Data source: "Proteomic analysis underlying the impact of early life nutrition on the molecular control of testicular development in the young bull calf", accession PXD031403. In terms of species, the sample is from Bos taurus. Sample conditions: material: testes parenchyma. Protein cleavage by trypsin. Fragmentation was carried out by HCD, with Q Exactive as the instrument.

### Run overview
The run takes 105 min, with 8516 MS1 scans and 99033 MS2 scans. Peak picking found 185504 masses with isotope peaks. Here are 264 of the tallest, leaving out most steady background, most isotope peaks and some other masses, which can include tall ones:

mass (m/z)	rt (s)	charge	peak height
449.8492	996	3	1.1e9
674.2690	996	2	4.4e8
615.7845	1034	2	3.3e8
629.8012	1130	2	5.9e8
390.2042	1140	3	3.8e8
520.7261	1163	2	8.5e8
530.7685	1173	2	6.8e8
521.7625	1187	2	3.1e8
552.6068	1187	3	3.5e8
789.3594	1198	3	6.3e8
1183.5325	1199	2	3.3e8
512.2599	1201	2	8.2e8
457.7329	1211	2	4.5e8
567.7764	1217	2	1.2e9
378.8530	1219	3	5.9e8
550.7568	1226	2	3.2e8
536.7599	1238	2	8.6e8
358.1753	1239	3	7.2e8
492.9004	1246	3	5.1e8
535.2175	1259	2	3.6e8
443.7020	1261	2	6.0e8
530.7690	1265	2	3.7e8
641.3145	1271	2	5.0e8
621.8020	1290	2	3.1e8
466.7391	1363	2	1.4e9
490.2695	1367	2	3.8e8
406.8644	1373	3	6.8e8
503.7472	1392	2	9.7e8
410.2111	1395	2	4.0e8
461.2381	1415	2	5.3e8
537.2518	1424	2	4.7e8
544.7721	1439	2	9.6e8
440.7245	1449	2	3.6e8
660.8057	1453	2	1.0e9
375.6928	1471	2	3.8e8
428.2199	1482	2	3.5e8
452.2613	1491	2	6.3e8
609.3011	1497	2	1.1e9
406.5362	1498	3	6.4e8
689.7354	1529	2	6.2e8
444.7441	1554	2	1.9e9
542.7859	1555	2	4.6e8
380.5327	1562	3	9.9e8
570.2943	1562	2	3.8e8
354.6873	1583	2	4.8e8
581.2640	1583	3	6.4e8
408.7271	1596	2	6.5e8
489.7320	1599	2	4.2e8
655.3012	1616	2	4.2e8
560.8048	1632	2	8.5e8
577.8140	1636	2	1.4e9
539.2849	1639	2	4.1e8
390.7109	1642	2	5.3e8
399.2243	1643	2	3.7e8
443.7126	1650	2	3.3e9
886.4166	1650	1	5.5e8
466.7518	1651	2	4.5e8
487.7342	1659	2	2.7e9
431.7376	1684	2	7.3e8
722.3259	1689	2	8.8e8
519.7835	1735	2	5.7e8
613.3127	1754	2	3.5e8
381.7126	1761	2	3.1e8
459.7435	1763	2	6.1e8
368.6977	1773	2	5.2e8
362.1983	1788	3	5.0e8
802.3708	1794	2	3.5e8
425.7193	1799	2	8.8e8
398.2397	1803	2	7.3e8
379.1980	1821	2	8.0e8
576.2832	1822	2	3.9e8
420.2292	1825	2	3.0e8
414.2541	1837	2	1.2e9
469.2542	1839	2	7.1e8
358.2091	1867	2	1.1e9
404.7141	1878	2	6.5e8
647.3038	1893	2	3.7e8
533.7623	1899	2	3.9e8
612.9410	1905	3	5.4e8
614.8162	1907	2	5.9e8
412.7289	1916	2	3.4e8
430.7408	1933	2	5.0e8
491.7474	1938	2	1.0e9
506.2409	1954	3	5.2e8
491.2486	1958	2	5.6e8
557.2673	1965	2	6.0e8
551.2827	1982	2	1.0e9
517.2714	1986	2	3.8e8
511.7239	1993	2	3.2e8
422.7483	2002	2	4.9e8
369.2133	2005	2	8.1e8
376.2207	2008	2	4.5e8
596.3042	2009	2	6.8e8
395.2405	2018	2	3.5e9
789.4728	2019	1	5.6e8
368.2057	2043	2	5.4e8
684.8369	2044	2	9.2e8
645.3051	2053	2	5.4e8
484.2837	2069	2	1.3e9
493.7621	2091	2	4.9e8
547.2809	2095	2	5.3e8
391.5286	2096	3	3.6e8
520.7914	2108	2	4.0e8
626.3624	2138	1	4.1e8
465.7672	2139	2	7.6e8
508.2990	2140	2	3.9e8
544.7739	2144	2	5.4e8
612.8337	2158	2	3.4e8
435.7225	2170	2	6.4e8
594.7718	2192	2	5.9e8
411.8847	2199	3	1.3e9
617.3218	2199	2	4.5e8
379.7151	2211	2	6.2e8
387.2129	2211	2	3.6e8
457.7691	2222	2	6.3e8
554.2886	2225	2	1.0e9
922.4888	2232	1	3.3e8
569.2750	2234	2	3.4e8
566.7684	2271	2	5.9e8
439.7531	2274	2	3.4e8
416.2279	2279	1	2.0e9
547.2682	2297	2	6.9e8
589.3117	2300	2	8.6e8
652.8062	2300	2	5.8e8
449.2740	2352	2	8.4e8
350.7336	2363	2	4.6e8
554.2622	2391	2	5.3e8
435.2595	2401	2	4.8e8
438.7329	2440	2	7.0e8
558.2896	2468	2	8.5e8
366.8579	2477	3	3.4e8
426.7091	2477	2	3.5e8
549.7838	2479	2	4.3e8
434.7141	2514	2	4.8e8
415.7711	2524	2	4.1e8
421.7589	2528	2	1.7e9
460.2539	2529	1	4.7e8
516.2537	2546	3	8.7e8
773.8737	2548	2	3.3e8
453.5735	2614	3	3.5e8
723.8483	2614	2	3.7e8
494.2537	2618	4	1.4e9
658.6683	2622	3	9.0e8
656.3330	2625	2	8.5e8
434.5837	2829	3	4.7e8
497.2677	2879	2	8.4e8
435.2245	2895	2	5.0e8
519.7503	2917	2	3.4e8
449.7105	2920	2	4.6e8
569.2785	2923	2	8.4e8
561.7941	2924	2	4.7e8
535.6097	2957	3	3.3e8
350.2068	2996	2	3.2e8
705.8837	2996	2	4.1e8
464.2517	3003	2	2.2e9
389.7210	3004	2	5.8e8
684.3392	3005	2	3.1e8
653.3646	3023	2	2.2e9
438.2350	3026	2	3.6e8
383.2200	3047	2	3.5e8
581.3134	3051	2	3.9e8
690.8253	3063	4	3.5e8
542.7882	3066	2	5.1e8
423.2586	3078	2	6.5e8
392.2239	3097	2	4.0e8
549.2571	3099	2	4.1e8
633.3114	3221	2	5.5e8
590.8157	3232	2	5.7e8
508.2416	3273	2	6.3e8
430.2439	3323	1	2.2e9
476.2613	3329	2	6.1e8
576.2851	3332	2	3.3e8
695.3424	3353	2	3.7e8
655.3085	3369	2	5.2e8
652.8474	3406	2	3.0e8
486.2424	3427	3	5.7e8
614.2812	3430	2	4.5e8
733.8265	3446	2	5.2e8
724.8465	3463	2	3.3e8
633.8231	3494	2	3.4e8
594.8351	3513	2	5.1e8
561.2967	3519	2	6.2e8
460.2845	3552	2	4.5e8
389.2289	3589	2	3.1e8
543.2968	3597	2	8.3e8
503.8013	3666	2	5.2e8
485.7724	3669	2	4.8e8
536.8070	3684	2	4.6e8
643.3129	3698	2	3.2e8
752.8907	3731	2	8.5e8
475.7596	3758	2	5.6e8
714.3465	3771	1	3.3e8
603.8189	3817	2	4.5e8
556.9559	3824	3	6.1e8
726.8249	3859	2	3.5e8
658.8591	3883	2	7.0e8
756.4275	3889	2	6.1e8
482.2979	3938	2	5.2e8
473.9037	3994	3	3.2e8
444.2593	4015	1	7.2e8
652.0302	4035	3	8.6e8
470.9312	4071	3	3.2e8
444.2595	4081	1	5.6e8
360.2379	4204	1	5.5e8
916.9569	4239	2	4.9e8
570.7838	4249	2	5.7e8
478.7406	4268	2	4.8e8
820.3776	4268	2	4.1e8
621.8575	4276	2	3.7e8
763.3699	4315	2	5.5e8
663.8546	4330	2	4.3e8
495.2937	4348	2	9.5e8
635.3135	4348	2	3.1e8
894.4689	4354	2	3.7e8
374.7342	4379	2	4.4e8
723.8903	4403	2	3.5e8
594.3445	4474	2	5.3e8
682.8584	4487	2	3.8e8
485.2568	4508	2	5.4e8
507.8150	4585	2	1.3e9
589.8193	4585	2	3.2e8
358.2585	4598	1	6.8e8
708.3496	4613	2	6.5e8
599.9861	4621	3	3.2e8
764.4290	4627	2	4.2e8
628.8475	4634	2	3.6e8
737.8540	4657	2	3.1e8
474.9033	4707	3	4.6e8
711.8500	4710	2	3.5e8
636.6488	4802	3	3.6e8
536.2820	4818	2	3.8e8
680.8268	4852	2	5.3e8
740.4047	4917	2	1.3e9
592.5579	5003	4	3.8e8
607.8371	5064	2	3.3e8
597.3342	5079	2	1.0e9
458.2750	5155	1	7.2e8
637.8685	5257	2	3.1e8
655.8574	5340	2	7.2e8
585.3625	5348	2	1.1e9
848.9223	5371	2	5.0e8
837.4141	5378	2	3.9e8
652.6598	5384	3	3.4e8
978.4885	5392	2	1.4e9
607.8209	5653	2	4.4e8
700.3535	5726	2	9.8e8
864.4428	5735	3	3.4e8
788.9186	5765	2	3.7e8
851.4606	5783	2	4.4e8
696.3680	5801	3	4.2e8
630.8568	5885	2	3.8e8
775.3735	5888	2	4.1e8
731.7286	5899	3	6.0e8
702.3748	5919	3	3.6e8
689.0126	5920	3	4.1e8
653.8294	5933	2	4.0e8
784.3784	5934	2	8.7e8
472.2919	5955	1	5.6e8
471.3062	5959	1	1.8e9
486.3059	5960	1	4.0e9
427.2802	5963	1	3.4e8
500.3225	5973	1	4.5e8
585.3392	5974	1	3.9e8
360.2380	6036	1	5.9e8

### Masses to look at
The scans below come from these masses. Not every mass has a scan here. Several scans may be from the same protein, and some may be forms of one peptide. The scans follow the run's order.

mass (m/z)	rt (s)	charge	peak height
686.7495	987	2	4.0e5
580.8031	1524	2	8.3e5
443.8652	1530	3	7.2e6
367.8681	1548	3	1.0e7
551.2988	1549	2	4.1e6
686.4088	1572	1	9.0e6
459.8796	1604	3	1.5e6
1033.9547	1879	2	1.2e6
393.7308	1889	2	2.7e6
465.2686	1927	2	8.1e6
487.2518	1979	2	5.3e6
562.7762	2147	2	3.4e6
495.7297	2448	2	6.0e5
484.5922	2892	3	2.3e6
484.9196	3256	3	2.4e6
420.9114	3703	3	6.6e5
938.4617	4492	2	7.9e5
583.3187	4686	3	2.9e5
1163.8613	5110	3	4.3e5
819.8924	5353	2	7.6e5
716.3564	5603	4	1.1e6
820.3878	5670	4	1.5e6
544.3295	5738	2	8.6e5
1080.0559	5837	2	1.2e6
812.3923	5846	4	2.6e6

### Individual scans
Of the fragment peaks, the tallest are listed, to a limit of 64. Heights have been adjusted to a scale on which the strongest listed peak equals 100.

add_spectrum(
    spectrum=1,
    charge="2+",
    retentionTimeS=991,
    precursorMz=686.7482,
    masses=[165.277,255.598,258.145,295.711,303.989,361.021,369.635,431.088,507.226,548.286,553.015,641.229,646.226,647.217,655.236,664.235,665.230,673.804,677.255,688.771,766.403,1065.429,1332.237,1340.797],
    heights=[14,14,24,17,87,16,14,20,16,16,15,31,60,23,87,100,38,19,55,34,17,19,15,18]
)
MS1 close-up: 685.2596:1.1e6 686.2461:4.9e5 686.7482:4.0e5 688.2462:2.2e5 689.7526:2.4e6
Candidates, best first: no confident match

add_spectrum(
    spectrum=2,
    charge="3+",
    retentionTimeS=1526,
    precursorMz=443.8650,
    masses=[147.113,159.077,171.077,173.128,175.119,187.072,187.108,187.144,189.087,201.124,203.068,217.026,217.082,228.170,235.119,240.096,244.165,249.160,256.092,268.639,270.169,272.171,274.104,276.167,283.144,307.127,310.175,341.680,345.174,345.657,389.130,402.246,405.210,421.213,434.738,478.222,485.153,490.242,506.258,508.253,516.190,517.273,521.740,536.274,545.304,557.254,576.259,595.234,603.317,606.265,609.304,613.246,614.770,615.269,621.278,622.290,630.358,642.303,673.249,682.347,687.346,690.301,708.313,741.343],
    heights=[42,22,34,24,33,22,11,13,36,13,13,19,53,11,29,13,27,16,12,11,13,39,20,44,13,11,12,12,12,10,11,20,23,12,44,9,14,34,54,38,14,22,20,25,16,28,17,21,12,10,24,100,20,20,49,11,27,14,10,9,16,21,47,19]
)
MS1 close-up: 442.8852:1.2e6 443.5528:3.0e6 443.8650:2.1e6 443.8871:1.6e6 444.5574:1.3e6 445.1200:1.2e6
Candidates, best first: no peptide assigned

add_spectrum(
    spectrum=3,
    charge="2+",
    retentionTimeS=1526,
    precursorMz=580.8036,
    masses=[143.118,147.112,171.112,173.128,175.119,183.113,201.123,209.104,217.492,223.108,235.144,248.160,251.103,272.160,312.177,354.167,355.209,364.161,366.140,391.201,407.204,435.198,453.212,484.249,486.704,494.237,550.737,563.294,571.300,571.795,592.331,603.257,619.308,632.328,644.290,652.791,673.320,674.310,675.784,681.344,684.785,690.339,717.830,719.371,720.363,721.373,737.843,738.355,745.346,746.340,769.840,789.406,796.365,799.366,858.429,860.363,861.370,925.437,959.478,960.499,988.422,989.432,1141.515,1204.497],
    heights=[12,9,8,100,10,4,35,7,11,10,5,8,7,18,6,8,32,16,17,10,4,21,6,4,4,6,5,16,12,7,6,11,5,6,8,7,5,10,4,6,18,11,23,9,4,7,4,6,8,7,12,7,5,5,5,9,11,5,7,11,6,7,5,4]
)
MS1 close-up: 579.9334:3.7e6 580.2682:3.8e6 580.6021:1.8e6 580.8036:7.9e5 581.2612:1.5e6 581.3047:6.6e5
Candidates, best first:
- VTENVVQPM[+15.9949]K	strong
Protein: FIG4 homolog (S. cerevisiae) (FIG4, Q1RMU9)
Fragment assignments: 173.128 a2+ | 201.123 b2+ | 960.499 y8+ | 391.201 y3+ | 147.112 y1+ | 571.795 prec-H2O++ | 183.113 b2-H2O+
Another precursor seems to contribute: GSYSC[+57.0215]EVTHEGSTVTK, 3+, precursor 581.26. Ions: 248.160 y2+ | 592.331 y6+ | 721.373 y7+ | 858.429 y8+ | 959.478 y9+

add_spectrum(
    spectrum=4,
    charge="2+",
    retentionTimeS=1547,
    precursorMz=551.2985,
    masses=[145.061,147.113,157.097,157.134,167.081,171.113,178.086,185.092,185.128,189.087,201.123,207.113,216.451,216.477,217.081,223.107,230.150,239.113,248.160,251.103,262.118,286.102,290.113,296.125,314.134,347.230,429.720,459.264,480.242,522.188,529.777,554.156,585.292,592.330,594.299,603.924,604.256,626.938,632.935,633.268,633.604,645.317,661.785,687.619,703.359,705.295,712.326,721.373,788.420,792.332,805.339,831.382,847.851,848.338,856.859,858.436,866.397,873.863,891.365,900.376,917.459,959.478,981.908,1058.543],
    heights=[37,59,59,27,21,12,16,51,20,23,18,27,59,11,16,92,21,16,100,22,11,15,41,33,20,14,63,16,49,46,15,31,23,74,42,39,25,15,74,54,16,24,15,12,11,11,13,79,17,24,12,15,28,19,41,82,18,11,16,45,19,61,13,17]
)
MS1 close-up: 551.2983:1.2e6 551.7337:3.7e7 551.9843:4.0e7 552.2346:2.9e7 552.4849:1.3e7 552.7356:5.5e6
Candidates, best first:
- ALELDQERK	strong
Protein: Radixin (RDX, Q32LP2)
Fragment assignments: 147.113 y1+ | 157.134 a2+ | 185.128 b2+ | 917.459 y7+ | 788.420 y6+

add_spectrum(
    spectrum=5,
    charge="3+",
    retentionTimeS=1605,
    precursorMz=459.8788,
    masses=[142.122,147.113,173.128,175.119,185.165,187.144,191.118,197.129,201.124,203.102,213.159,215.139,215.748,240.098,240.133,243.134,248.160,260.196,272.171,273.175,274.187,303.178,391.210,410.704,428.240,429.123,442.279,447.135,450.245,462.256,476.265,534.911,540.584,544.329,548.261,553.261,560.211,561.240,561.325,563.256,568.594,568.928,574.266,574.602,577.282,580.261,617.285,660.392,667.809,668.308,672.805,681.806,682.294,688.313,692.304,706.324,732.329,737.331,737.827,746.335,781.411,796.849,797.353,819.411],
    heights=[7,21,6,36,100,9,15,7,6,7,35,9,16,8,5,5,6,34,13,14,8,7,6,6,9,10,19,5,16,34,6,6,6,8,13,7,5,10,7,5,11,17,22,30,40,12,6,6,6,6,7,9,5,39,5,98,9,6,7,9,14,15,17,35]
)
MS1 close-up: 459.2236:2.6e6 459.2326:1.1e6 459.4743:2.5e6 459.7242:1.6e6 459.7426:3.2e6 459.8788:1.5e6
Candidates, best first:
- AFSM[+15.9949]DEHNAALR	moderate
Protein: G protein-coupled receptor class C group 5 member B (GPRC5B, F6QNA8), if the peptide is right
Fragment assignments: 175.119 y1+ | 191.118 a2+ | 548.261 y10-CH4SO++ | 580.261 y10++ | 544.329 y5+
Another precursor seems to contribute: VLEDSDLK, 2+, precursor 459.74. Ions: 147.113 y1+ | 213.159 b2+ | 260.196 y2+ | 462.256 y4+ | 577.282 y5+ | 706.324 y6+ | 819.411 y7+

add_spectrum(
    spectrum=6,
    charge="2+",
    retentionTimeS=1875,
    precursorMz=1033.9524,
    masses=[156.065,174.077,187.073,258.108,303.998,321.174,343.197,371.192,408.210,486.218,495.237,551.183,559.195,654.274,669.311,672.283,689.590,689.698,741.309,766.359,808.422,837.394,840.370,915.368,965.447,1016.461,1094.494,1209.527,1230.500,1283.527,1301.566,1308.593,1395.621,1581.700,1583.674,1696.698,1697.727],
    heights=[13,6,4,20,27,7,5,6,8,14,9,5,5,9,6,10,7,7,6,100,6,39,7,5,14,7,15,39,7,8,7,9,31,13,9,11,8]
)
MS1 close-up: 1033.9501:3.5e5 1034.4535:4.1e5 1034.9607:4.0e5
Candidates, best first:
- AGELDGESVDEQAPSSSSSSK	very strong
Protein: CDC42 effector protein 4 (CDC42EP4, A0A3Q1LHS7)
Fragment assignments: 766.359 y8+ | 1209.527 y12+ | 837.394 y9+ | 1395.621 y14+ | 258.108 b3+ | 1094.494 y11+ | 486.218 b5+ | 965.447 y10+ | 1581.700 y16+ | 1696.698 y17+ | 672.283 b7+ | 1308.593 y13+ | 654.274 b7-H2O+ | 495.237 y5+ | 1283.527 b13-H2O+ | 408.210 y4+ | 1230.500 b12+ | 321.174 y3+ | 1301.566 b13+ | 840.370 b9-H2O+ | 669.311 y7+ | 741.309 b8-H2O+ | 371.192 b4+ | 343.197 a4+ | 187.073 GE internal

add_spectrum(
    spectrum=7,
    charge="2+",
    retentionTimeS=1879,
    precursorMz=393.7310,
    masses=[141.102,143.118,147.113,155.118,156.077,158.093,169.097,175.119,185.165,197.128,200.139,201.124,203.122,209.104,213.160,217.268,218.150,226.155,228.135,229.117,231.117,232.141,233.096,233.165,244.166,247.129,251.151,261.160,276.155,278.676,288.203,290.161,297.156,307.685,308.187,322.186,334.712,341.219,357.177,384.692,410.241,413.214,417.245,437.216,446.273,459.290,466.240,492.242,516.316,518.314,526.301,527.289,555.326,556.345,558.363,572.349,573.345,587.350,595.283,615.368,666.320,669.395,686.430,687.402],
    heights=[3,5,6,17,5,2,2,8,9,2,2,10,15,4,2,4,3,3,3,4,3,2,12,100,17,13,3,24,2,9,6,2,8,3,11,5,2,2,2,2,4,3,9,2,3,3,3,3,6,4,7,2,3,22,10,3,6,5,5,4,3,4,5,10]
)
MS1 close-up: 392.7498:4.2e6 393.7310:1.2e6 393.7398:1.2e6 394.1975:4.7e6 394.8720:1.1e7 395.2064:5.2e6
Candidates, best first: unassigned

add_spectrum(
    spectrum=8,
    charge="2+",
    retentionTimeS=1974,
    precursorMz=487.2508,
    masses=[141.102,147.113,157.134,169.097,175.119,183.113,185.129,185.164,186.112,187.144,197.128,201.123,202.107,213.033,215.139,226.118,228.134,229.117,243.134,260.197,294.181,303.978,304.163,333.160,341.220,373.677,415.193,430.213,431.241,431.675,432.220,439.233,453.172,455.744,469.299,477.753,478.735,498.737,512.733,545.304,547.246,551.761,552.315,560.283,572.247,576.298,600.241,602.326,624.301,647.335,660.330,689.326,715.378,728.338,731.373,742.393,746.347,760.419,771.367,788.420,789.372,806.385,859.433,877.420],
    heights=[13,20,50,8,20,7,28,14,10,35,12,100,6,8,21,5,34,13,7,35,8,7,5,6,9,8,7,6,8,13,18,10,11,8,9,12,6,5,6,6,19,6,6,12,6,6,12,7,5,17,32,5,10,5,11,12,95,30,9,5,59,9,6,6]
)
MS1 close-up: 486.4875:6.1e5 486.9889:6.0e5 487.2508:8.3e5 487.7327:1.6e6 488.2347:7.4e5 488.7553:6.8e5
Against scan 4, the neutral mass is about 128.10 Da lighter. Recurring here: scan 4's b2+. Shifted by that mass: scan 4's y6+ to 660.330 (y5+ here), y7+ to 789.372 (y6+ here).
Candidates, best first:
- ALELDQER	very strong
Protein: Radixin (RDX, Q32LP2)
Fragment assignments: 789.372 y6+ | 157.134 a2+ | 660.330 y5+ | 185.129 b2+ | 175.119 y1+ | 547.246 y4+ | 432.220 y3+ | 771.367 y6-H2O+ | 415.193 y3-NH3+ | 478.735 prec-NH3++ | 304.163 y2+
Another precursor seems to contribute: DLGEEHFK, 2+, precursor 487.73. Ions: 147.113 y1+ | 229.117 b2+ | 294.181 y2+ | 431.241 y3+ | 560.283 y4+ | 689.326 y5+ | 746.347 y6+ | 859.433 y7+

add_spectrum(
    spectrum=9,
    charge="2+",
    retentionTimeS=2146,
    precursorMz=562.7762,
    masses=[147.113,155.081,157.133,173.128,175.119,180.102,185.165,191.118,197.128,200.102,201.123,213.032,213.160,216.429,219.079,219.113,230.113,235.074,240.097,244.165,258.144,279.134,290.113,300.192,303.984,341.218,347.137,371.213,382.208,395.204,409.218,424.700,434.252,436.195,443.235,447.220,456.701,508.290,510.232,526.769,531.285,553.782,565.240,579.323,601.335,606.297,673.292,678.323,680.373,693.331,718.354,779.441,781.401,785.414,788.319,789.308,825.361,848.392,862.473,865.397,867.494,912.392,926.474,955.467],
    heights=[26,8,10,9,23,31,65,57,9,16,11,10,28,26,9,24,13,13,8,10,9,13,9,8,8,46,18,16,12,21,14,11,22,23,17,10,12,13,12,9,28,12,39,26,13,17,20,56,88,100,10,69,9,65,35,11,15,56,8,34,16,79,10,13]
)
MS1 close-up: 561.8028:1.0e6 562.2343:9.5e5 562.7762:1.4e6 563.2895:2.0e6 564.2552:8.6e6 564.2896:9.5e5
Candidates, best first:
- VLSM[+15.9949]LETC[+57.0215]R	very strong
Protein: 26S proteasome non-ATPase regulatory subunit 1 (PSMD1, A0AAA9TQK0)
Fragment assignments: 912.392 y7+ | 185.165 a2+ | 848.392 y7-CH4SO+ | 678.323 y5+ | 565.240 y4+ | 213.160 b2+ | 436.195 y3+ | 175.119 y1+ | 825.361 y6+ | 456.701 y7++ | 424.700 y7-CH4SO++ | 300.192 b3+
Another precursor seems to contribute: DGYDYDGYR, 2+, precursor 562.22. Ions: 395.204 y3+ | 510.232 y4+ | 673.292 y5+ | 788.319 y6+

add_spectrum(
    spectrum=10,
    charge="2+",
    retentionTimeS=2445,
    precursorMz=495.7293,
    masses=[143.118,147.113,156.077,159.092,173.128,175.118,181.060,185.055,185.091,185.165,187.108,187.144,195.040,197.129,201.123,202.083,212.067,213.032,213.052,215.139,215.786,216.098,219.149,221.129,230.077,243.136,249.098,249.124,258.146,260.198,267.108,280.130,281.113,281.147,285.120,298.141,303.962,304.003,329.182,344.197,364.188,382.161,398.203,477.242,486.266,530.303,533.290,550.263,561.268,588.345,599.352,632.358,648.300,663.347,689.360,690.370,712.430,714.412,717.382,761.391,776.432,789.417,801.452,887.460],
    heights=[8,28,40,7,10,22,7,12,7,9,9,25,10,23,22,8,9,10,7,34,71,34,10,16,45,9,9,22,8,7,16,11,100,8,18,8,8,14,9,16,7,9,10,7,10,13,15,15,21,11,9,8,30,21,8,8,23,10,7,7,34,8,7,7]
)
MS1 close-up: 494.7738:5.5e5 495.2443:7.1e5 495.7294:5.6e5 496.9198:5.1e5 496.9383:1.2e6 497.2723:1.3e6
Candidates, best first:
- DNLSYIEH	very strong
Protein: Astrocytic phosphoprotein PEA-15 (PEA15, Q0VCY8)
Fragment assignments: 230.077 b2+ | 156.077 y1+ | 648.300 y5+ | 561.268 y4+ | 285.120 y2+ | 267.108 y2-H2O+ | 398.203 y3+ | 212.067 b2-H2O+ | 202.083 a2+ | 213.052 b2-NH3+ | 761.391 y6+ | 364.188 LSY internal

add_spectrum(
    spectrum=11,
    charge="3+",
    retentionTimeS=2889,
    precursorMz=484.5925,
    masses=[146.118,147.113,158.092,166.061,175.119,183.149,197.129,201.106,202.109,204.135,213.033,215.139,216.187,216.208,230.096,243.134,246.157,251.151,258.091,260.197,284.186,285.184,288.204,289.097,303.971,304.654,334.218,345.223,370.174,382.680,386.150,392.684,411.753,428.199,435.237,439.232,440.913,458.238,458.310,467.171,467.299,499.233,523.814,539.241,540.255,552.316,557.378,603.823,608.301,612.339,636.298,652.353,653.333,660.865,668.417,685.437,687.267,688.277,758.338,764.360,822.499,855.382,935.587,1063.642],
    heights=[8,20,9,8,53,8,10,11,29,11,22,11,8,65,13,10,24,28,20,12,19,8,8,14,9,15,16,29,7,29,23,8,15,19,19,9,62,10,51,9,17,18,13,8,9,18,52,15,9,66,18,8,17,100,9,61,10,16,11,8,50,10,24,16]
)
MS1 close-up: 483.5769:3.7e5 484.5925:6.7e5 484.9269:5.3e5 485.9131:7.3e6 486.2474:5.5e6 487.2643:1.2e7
Candidates, best first:
- MPC[+57.0215]QLHQVIVAR	very strong
Protein: Calpain-2 catalytic subunit (CAPN2, Q27971)
Fragment assignments: 660.865 y11++ | 612.339 y10++ | 440.913 y11+++ | 685.437 y6+ | 175.119 y1+ | 557.378 y5+ | 458.310 y4+ | 822.499 y7+ | 345.223 y3+ | 251.151 LH internal | 246.157 y2+ | 935.587 y8+ | 386.150 PC[+57.0215]Q internal | 258.091 PC[+57.0215] internal | 499.233 PC[+57.0215]QL internal | 636.298 PC[+57.0215]QLH internal | 1063.642 y9+ | 603.823 y10-NH3++ | 411.753 y7++ | 289.097 C[+57.0215]Q internal | 230.096 PC[+57.0215]-CO internal | 523.814 y9-NH3++ | 201.106 a2+ | 158.092 y1-NH3+ | 668.417 y6-NH3+ | 652.353 y11-NH3++ | 539.241 C[+57.0215]QLH internal

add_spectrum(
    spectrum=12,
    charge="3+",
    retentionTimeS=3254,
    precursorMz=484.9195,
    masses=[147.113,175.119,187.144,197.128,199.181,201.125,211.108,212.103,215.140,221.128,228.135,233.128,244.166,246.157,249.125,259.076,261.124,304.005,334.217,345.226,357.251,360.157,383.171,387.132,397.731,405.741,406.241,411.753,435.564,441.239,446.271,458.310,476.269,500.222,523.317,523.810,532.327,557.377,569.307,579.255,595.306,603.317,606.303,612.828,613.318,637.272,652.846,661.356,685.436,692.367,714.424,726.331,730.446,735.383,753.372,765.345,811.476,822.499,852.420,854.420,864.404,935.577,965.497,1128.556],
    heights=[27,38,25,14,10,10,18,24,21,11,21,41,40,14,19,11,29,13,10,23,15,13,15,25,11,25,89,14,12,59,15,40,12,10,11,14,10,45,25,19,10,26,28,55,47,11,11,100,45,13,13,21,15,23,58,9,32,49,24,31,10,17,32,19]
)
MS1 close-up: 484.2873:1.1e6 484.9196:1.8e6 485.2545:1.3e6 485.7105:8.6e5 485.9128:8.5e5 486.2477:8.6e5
Relative to scan 11, the neutral mass is about 0.98 Da heavier. Recurring here: scan 11's y2+, y3+, y4+, y5+, y6+, y7+, y7++ and y8+. Shifted by that mass, divided by the ion's charge: scan 11's y10++ to 612.828, y11++ to 661.356, y11+++ to 441.239.
Candidates, best first:
- MPC[+57.0215]Q[+0.9840]LHQVIVAR	very strong
Protein: Calpain-2 catalytic subunit (CAPN2, Q27971)
Fragment assignments: 661.356 y11++ | 441.239 y11+++ | 612.828 y10++ | 822.499 y7+ | 685.436 y6+ | 557.377 y5+ | 458.310 y4+ | 175.119 y1+ | 387.132 PC[+57.0215]Q[+0.9840] internal | 345.226 y3+ | 935.577 y8+ | 411.753 y7++ | 246.157 y2+ | 652.846 y11-NH3++ | 500.222 PC[+57.0215]Q[+0.9840]L internal

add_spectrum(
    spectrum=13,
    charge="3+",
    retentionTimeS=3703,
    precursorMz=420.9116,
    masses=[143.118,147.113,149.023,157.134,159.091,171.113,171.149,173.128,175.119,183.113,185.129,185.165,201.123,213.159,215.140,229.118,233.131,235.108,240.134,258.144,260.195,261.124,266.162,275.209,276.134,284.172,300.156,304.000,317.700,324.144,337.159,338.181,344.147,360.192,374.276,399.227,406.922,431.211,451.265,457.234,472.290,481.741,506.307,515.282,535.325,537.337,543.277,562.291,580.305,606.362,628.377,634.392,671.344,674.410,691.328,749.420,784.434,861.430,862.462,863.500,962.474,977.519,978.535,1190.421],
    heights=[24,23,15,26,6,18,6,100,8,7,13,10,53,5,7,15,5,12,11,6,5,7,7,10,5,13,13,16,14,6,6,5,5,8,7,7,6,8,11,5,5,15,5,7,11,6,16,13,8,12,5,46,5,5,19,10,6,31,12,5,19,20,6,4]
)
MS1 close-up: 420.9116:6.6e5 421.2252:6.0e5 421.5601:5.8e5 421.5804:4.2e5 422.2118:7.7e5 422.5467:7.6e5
Candidates, best first:
- VALDLDPYVKK	very strong
Protein: Biogenesis of lysosome-related organelles complex 1 subunit 7 (SNAPIN, F6PVQ3)
Fragment assignments: 634.392 y5+ | 143.118 a2+ | 147.113 y1+ | 977.519 y8+ | 171.113 b2+ | 317.700 y5++ | 300.156 ALD internal | 275.209 y2+ | 749.420 y6+ | 360.192 PYV internal | 399.227 b4+ | 374.276 y3+ | 537.337 y4+ | 344.147 DLD internal

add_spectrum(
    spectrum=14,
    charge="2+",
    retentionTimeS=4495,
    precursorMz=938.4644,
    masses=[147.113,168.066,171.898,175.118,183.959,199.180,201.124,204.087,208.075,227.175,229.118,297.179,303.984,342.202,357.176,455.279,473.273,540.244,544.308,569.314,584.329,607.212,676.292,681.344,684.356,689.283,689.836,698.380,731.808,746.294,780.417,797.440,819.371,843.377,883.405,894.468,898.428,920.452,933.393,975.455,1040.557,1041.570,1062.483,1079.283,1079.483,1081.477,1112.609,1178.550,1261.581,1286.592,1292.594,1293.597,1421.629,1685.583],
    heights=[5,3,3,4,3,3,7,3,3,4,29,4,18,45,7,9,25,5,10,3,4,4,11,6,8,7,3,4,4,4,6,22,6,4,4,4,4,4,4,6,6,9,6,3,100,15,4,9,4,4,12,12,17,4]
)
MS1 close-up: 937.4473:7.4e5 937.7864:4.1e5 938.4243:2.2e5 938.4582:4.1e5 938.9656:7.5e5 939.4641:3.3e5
Candidates, best first:
- DLLIENVPYC[+57.0215]DAPTQK	very strong
Protein: Complex III assembly factor LYRM7 (LYRM7, Q2M2S9)
Fragment assignments: 1079.483 y9+ | 342.202 b3+ | 229.118 b2+ | 473.273 y4+ | 797.440 b7+ | 1421.629 y12+ | 1293.597 y11+ M+1 | 1292.594 y11+ | 544.308 y5+ | 1178.550 y10+ | 357.176 IEN internal | 201.124 a2+ | 819.371 y7+ | 681.344 b6-NH3+ | 780.417 b7-NH3+ | 540.244 y9++ | 147.113 y1+ | 584.329 b5+ | 227.175 LL internal | 199.180 LL-CO internal

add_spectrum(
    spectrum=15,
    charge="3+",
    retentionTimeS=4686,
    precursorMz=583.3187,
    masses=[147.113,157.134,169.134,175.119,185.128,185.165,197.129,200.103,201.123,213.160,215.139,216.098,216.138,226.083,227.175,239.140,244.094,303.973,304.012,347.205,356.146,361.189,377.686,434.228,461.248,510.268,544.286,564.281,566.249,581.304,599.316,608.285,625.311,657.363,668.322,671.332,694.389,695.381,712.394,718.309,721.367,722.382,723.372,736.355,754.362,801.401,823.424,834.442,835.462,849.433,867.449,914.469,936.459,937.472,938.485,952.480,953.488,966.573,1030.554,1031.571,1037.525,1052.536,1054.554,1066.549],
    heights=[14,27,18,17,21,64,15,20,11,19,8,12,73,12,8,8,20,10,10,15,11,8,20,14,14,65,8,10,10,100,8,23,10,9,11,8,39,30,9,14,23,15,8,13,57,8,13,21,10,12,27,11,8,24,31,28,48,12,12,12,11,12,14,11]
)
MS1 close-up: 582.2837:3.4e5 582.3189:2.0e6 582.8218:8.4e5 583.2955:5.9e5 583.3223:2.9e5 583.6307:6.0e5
Candidates, best first:
- VIGNQSLVNELAYTAR	very strong
Protein: Delta(3,5)-Delta(2,4)-dienoyl-CoA isomerase, mitochondrial (ECH1, A0A3Q1LZE5)
Fragment assignments: 581.304 y5+ | 510.268 y4+ | 185.165 a2+ | 694.389 y6+ | 937.472 y8+ | 213.160 b2+ | 175.119 y1+ | 347.205 y3+ | 1054.554 b10+ | 823.424 y7+ | 1037.525 b10-NH3+ | 564.281 y5-NH3+ | 712.394 b7+ | 599.316 b6+

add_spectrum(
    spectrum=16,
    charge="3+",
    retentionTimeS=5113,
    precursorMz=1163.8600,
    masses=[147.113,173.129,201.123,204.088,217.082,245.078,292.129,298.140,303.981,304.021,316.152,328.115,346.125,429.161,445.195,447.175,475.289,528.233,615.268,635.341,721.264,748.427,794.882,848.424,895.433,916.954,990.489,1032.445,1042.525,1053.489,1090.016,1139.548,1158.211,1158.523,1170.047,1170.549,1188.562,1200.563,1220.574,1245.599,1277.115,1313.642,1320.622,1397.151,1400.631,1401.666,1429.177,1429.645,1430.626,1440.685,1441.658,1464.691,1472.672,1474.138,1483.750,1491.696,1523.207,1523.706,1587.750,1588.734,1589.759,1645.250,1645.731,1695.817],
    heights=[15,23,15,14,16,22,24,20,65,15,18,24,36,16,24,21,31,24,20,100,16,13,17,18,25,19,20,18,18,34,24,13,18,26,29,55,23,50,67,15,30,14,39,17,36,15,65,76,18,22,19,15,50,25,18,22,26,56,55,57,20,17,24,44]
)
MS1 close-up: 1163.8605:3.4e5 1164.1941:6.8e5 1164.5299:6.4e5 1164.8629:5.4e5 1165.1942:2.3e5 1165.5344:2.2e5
Candidates, best first:
- VTDETSGC[+57.0215]SLTC[+57.0215]AQFHPDGLIFGTGTM[+15.9949]DSQIK	very strong
Protein: Pre-mRNA-processing factor 19 (PRPF19, Q08E38)
Fragment assignments: 1220.574 y22++ | 1429.177 y26++ | 1523.706 y28++ M+1 | 1170.549 y21++ M+1 | 1200.563 y11+ | 1472.672 y27++ | 1695.817 y16+ | 1320.622 y24++ | 346.125 TDE internal | 1400.631 y25++ | 1053.489 y10+ | 475.289 y4+ | 1277.115 y23++ | 1170.047 y21++ | 1523.207 y28++ | 895.433 y8+ | 328.115 TDE-H2O internal | 445.195 b4+ | 528.233 b5-H2O+ | 1090.016 y20++ | 173.129 a2+ | 245.078 DE internal | 447.175 TDET internal | 298.140 b3-H2O+ | 615.268 b6-H2O+ | 990.489 y18++ | 916.954 y17++ | 316.152 b3+ | 848.424 y16++ | 1483.750 y14+ | 1032.445 b19++ | 1645.250 y30++ | 1397.151 y26-CH4SO++ | 217.082 TD internal | 147.113 y1+ | 201.123 b2+ | 1313.642 y12+

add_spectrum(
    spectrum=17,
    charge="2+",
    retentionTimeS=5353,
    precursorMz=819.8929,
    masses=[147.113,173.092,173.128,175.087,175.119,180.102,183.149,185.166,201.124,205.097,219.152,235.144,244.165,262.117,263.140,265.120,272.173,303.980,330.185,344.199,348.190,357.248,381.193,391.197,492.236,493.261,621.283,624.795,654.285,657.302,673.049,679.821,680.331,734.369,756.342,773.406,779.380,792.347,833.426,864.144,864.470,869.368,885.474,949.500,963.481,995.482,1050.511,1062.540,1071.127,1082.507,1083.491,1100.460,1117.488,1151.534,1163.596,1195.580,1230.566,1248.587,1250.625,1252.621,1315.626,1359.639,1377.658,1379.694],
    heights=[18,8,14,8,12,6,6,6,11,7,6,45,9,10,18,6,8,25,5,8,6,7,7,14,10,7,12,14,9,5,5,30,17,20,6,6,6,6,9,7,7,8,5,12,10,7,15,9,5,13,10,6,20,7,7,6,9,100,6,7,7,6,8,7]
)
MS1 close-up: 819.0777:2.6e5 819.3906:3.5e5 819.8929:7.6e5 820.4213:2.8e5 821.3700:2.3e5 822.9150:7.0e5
Candidates, best first:
- YVQPTGC[+57.0215]VLEWMR	very strong
Protein: Putative phospholipase B-like 2 (PLBD2, Q2KIY5)
Fragment assignments: 1248.587 y10+ | 235.144 a2+ | 679.821 y11-H2O++ | 734.369 y5+ | 263.140 b2+ | 391.197 b3+ | 624.795 y10++ | 175.119 y1+ | 621.283 y4+ | 492.236 y3+ | 833.426 y6+ | 1230.566 y10-H2O+ | 1151.534 y9+ | 1315.626 b11-H2O+ | 1359.639 y11-NH3+

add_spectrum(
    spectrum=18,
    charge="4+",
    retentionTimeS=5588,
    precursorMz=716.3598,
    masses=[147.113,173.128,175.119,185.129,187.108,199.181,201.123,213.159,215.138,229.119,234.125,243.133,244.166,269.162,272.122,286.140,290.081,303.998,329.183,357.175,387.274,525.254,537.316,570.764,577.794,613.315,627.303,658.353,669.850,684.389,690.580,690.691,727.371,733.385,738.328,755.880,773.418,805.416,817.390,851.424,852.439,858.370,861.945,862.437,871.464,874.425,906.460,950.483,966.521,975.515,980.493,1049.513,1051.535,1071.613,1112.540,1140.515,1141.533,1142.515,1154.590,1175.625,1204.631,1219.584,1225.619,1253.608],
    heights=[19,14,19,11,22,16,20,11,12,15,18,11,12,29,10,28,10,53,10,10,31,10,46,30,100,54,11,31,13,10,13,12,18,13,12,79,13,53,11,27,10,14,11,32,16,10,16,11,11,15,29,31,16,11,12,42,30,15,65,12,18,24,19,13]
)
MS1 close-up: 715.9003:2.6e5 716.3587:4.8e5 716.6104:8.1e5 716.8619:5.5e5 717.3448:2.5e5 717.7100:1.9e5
Candidates, best first:
- LALVHDMAEC[+57.0215]IVGDIAPADNVPREEK	strong
Protein: 5'-deoxynucleotidase HDDC2 (HDDC2, Q0P565)
Fragment assignments: 577.794 y10++ | 755.880 y14++ | 1154.590 y10+ | 613.315 y11++ | 805.416 y15++ | 1140.515 b10+ | 658.353 y5+ | 570.764 b10++ | 980.493 b9+ | 286.140 GDI internal | 201.123 DI-CO internal | 1225.619 y11+ | 147.113 y1+ | 727.371 y13++ | 871.464 y7+ | 229.119 DI internal | 669.850 y12++ | 1253.608 b11+ | 185.129 b2+ | 861.945 y16++ | 213.159 LV internal | 627.303 b11++ | 272.122 VGD internal | 290.081 EC[+57.0215] internal | 357.175 GDIA internal
Another precursor seems to contribute: DVDEIEAWISEK, 2+, precursor 717.34. Ions: 733.385 y6+ | 862.437 y7+ | 975.515 y8+ | 1219.584 y10+

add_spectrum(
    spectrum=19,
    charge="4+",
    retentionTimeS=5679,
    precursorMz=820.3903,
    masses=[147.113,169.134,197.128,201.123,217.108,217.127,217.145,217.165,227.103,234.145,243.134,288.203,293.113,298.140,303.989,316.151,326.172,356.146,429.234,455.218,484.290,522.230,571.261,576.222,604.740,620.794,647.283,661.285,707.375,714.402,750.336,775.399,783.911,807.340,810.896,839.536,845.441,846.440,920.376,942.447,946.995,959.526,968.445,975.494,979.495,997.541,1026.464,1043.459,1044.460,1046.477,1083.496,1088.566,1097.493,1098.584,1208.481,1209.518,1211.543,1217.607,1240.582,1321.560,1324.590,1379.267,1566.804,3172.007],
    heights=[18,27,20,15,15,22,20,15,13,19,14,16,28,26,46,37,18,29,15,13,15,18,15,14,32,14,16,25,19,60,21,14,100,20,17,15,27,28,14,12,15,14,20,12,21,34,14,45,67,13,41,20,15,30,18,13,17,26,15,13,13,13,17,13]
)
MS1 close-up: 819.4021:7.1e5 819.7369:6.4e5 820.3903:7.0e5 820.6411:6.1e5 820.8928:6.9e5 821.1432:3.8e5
Candidates, best first:
- M[+15.9949]GEDM[+15.9949]HTIGFGIYEVPEELTGQTNIHLSK	strong
Protein: Calpain-2 catalytic subunit (CAPN2, Q27971)
Fragment assignments: 783.911 y14++ | 997.541 y9+ | 604.740 b11++ | 1098.584 y10+ | 356.146 PEE internal | 661.285 b12++ | 979.495 y17++ | 807.340 b14++ | 234.145 y2+ | 326.172 EVP internal | 1208.481 b11+ | 147.113 y1+ | 1566.804 y14+ | 484.290 y4+ | 576.222 b10++ | 775.399 y14-NH3++ | 455.218 EVPE internal | 1321.560 b12+

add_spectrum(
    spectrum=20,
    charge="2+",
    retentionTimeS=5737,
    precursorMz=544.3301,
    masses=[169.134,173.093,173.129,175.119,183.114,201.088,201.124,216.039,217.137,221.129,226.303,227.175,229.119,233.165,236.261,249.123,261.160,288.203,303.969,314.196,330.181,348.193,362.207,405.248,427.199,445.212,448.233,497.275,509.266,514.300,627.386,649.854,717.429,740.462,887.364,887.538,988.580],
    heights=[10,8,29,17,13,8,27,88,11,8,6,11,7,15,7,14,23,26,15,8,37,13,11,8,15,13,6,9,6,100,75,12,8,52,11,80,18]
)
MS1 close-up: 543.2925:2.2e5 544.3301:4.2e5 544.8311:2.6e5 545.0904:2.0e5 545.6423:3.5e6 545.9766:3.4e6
Candidates, best first:
- VTFLLPELR	very strong
Protein: Leucine-rich repeat and WD repeat-containing protein 1 (LRWD1, F1N397)
Fragment assignments: 514.300 y4+ | 887.538 y7+ | 627.386 y5+ | 740.462 y6+ | 330.181 b3-H2O+ | 173.129 a2+ | 201.124 b2+ | 288.203 y2+ | 261.160 FL internal | 988.580 y8+ | 175.119 y1+ | 233.165 FL-CO internal | 249.123 TF internal | 348.193 b3+ | 183.114 b2-H2O+ | 227.175 LL internal | 362.207 TFL internal | 497.275 y4-NH3+ | 221.129 TF-CO internal | 314.196 y5++

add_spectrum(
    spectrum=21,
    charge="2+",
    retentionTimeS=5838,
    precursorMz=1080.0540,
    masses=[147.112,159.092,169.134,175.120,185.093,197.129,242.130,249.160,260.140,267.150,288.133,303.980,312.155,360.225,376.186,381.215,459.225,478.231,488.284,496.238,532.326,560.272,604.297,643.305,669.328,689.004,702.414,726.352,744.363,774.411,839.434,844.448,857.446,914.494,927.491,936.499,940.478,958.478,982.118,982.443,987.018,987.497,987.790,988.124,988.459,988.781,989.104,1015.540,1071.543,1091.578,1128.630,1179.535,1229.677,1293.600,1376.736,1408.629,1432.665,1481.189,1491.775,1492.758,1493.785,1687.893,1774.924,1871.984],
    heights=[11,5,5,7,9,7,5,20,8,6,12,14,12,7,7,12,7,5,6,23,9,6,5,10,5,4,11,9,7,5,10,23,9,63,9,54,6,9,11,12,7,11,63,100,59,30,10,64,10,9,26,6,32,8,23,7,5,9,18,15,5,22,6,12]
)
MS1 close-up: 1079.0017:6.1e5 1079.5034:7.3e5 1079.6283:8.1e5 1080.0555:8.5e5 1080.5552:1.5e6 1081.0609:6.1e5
Candidates, best first:
- WTPSPVDFTITPDTLQNVK	very strong
Protein: Vacuolar protein sorting-associated protein 26C (VPS26C, A0AAA9TER0)
Fragment assignments: 1015.540 y9+ | 914.494 y8+ | 936.499 y17++ | 1229.677 y11+ | 1128.630 y10+ | 1376.736 y12+ | 844.448 y15++ | 496.238 PSPVD internal | 1687.893 y15+ | 1491.775 y13+ | 312.155 PVD internal | 381.215 PSPV internal | 288.133 b2+ | 1871.984 y17+ | 147.112 y1+ | 702.414 y6+ | 1071.543 prec-NH3++ | 643.305 PSPVDF internal | 927.491 y17-H2O++ | 185.093 PS internal | 260.140 a2+ | 360.225 y3+ | 459.225 PVDF internal | 987.018 y18++ | 197.129 PV internal | 488.284 y4+ | 560.272 PVDFT internal | 1774.924 y16+ | 169.134 PV-CO internal | 159.092 imm. W

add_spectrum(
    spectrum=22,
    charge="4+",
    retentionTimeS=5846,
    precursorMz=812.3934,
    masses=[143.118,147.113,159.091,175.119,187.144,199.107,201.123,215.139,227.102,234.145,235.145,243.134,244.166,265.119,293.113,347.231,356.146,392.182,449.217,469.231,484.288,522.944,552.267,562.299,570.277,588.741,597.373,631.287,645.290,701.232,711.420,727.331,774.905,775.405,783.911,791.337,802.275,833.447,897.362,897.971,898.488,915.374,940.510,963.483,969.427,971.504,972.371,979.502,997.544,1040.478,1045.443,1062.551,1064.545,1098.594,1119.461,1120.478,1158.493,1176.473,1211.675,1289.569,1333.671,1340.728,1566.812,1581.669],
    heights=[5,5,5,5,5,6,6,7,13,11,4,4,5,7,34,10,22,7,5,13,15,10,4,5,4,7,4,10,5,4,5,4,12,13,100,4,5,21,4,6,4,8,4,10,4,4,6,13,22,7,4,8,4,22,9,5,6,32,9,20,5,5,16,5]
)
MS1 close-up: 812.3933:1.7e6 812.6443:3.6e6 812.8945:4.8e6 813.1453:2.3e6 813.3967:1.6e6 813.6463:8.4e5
Against scan 19, the neutral mass is about 31.99 Da lighter. Recurring here: scan 19's y1+, y2+, y4+, y9+, y10+, y14+, y14++ and y17++. Moved by the same mass, divided by the ion's charge: scan 19's b11+ to 1176.473, b11++ to 588.741, b12+ to 1289.569, b12++ to 645.290, b14++ to 791.337.
Candidates, best first:
- MGEDMHTIGFGIYEVPEELTGQTNIHLSK	very strong
Protein: Calpain-2 catalytic subunit (CAPN2, Q27971)
Fragment assignments: 783.911 y14++ | 293.113 YE internal | 1176.473 b11+ | 356.146 PEE internal | 1098.594 y10+ | 997.544 y9+ | 833.447 y15++ | 1289.569 b12+ | 1566.812 y14+ | 484.288 y4+ | 979.502 y17++ | 469.231 PEEL internal | 775.405 y14-NH3++ | 227.102 PE internal | 774.905 y14-H2O++ | 234.145 y2+ | 347.231 y3+ | 522.944 y14+++ | 1211.675 y11+ | 1119.461 b10+ | 915.374 b8+ | 392.182 YEV internal | 588.741 b11++ | 265.119 YE-CO internal | 215.139 TI internal | 897.971 y16++ | 201.123 LS internal | 1158.493 b11-H2O+ | 199.107 PE-CO internal | 802.275 b7+ | 711.420 y6+ | 1340.728 y12+ | 1581.669 b14+ | 645.290 b12++ | 147.113 y1+ | 1333.671 y24-NH3++ | 187.144 TI-CO internal | 243.134 EL internal | 897.362 b8-H2O+ | 791.337 b14++ | 570.277 PEELT internal | 597.373 y5+ | 701.232 b6+ | 1064.545 y19++ | 940.510 y8+

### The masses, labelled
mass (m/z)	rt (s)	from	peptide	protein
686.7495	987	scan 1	unknown	-
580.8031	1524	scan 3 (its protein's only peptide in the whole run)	VTENVVQPM[+15.9949]K	FIG4 (rests on one peptide)
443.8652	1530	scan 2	unknown	-
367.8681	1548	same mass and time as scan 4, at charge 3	ALELDQERK	RDX
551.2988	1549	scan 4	ALELDQERK	RDX
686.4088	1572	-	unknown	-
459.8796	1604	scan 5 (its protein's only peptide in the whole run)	AFSM[+15.9949]DEHNAALR (uncertain)	GPRC5B, if the peptide is right (rests on one peptide)
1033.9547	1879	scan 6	AGELDGESVDEQAPSSSSSSK	CDC42EP4
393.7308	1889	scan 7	unknown	-
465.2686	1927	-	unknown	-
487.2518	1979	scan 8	ALELDQER	RDX
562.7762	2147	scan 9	VLSM[+15.9949]LETC[+57.0215]R	PSMD1
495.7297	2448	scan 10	DNLSYIEH	PEA15
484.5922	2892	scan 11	MPC[+57.0215]QLHQVIVAR	CAPN2
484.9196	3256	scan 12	MPC[+57.0215]Q[+0.9840]LHQVIVAR	CAPN2
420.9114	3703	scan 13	VALDLDPYVKK	SNAPIN
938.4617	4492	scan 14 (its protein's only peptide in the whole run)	DLLIENVPYC[+57.0215]DAPTQK	LYRM7 (rests on one peptide)
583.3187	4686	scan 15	VIGNQSLVNELAYTAR	ECH1
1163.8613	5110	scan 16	VTDETSGC[+57.0215]SLTC[+57.0215]AQFHPDGLIFGTGTM[+15.9949]DSQIK	PRPF19
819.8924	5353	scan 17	YVQPTGC[+57.0215]VLEWMR	PLBD2
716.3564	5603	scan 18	LALVHDMAEC[+57.0215]IVGDIAPADNVPREEK	HDDC2
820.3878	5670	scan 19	M[+15.9949]GEDM[+15.9949]HTIGFGIYEVPEELTGQTNIHLSK	CAPN2
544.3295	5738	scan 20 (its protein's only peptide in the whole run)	VTFLLPELR	LRWD1 (rests on one peptide)
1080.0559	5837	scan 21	WTPSPVDFTITPDTLQNVK	VPS26C
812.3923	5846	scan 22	MGEDMHTIGFGIYEVPEELTGQTNIHLSK	CAPN2

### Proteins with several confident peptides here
- Scans 4 and 8: 2 peptides of Radixin (RDX, Q32LP2). These scans cover residues 372-380 of its 583 residues.
- Scans 11, 12, 19 and 22: 2 peptides of Calpain-2 catalytic subunit (CAPN2, Q27971). These scans cover residues 422-450 and 638-649 of its 700 residues.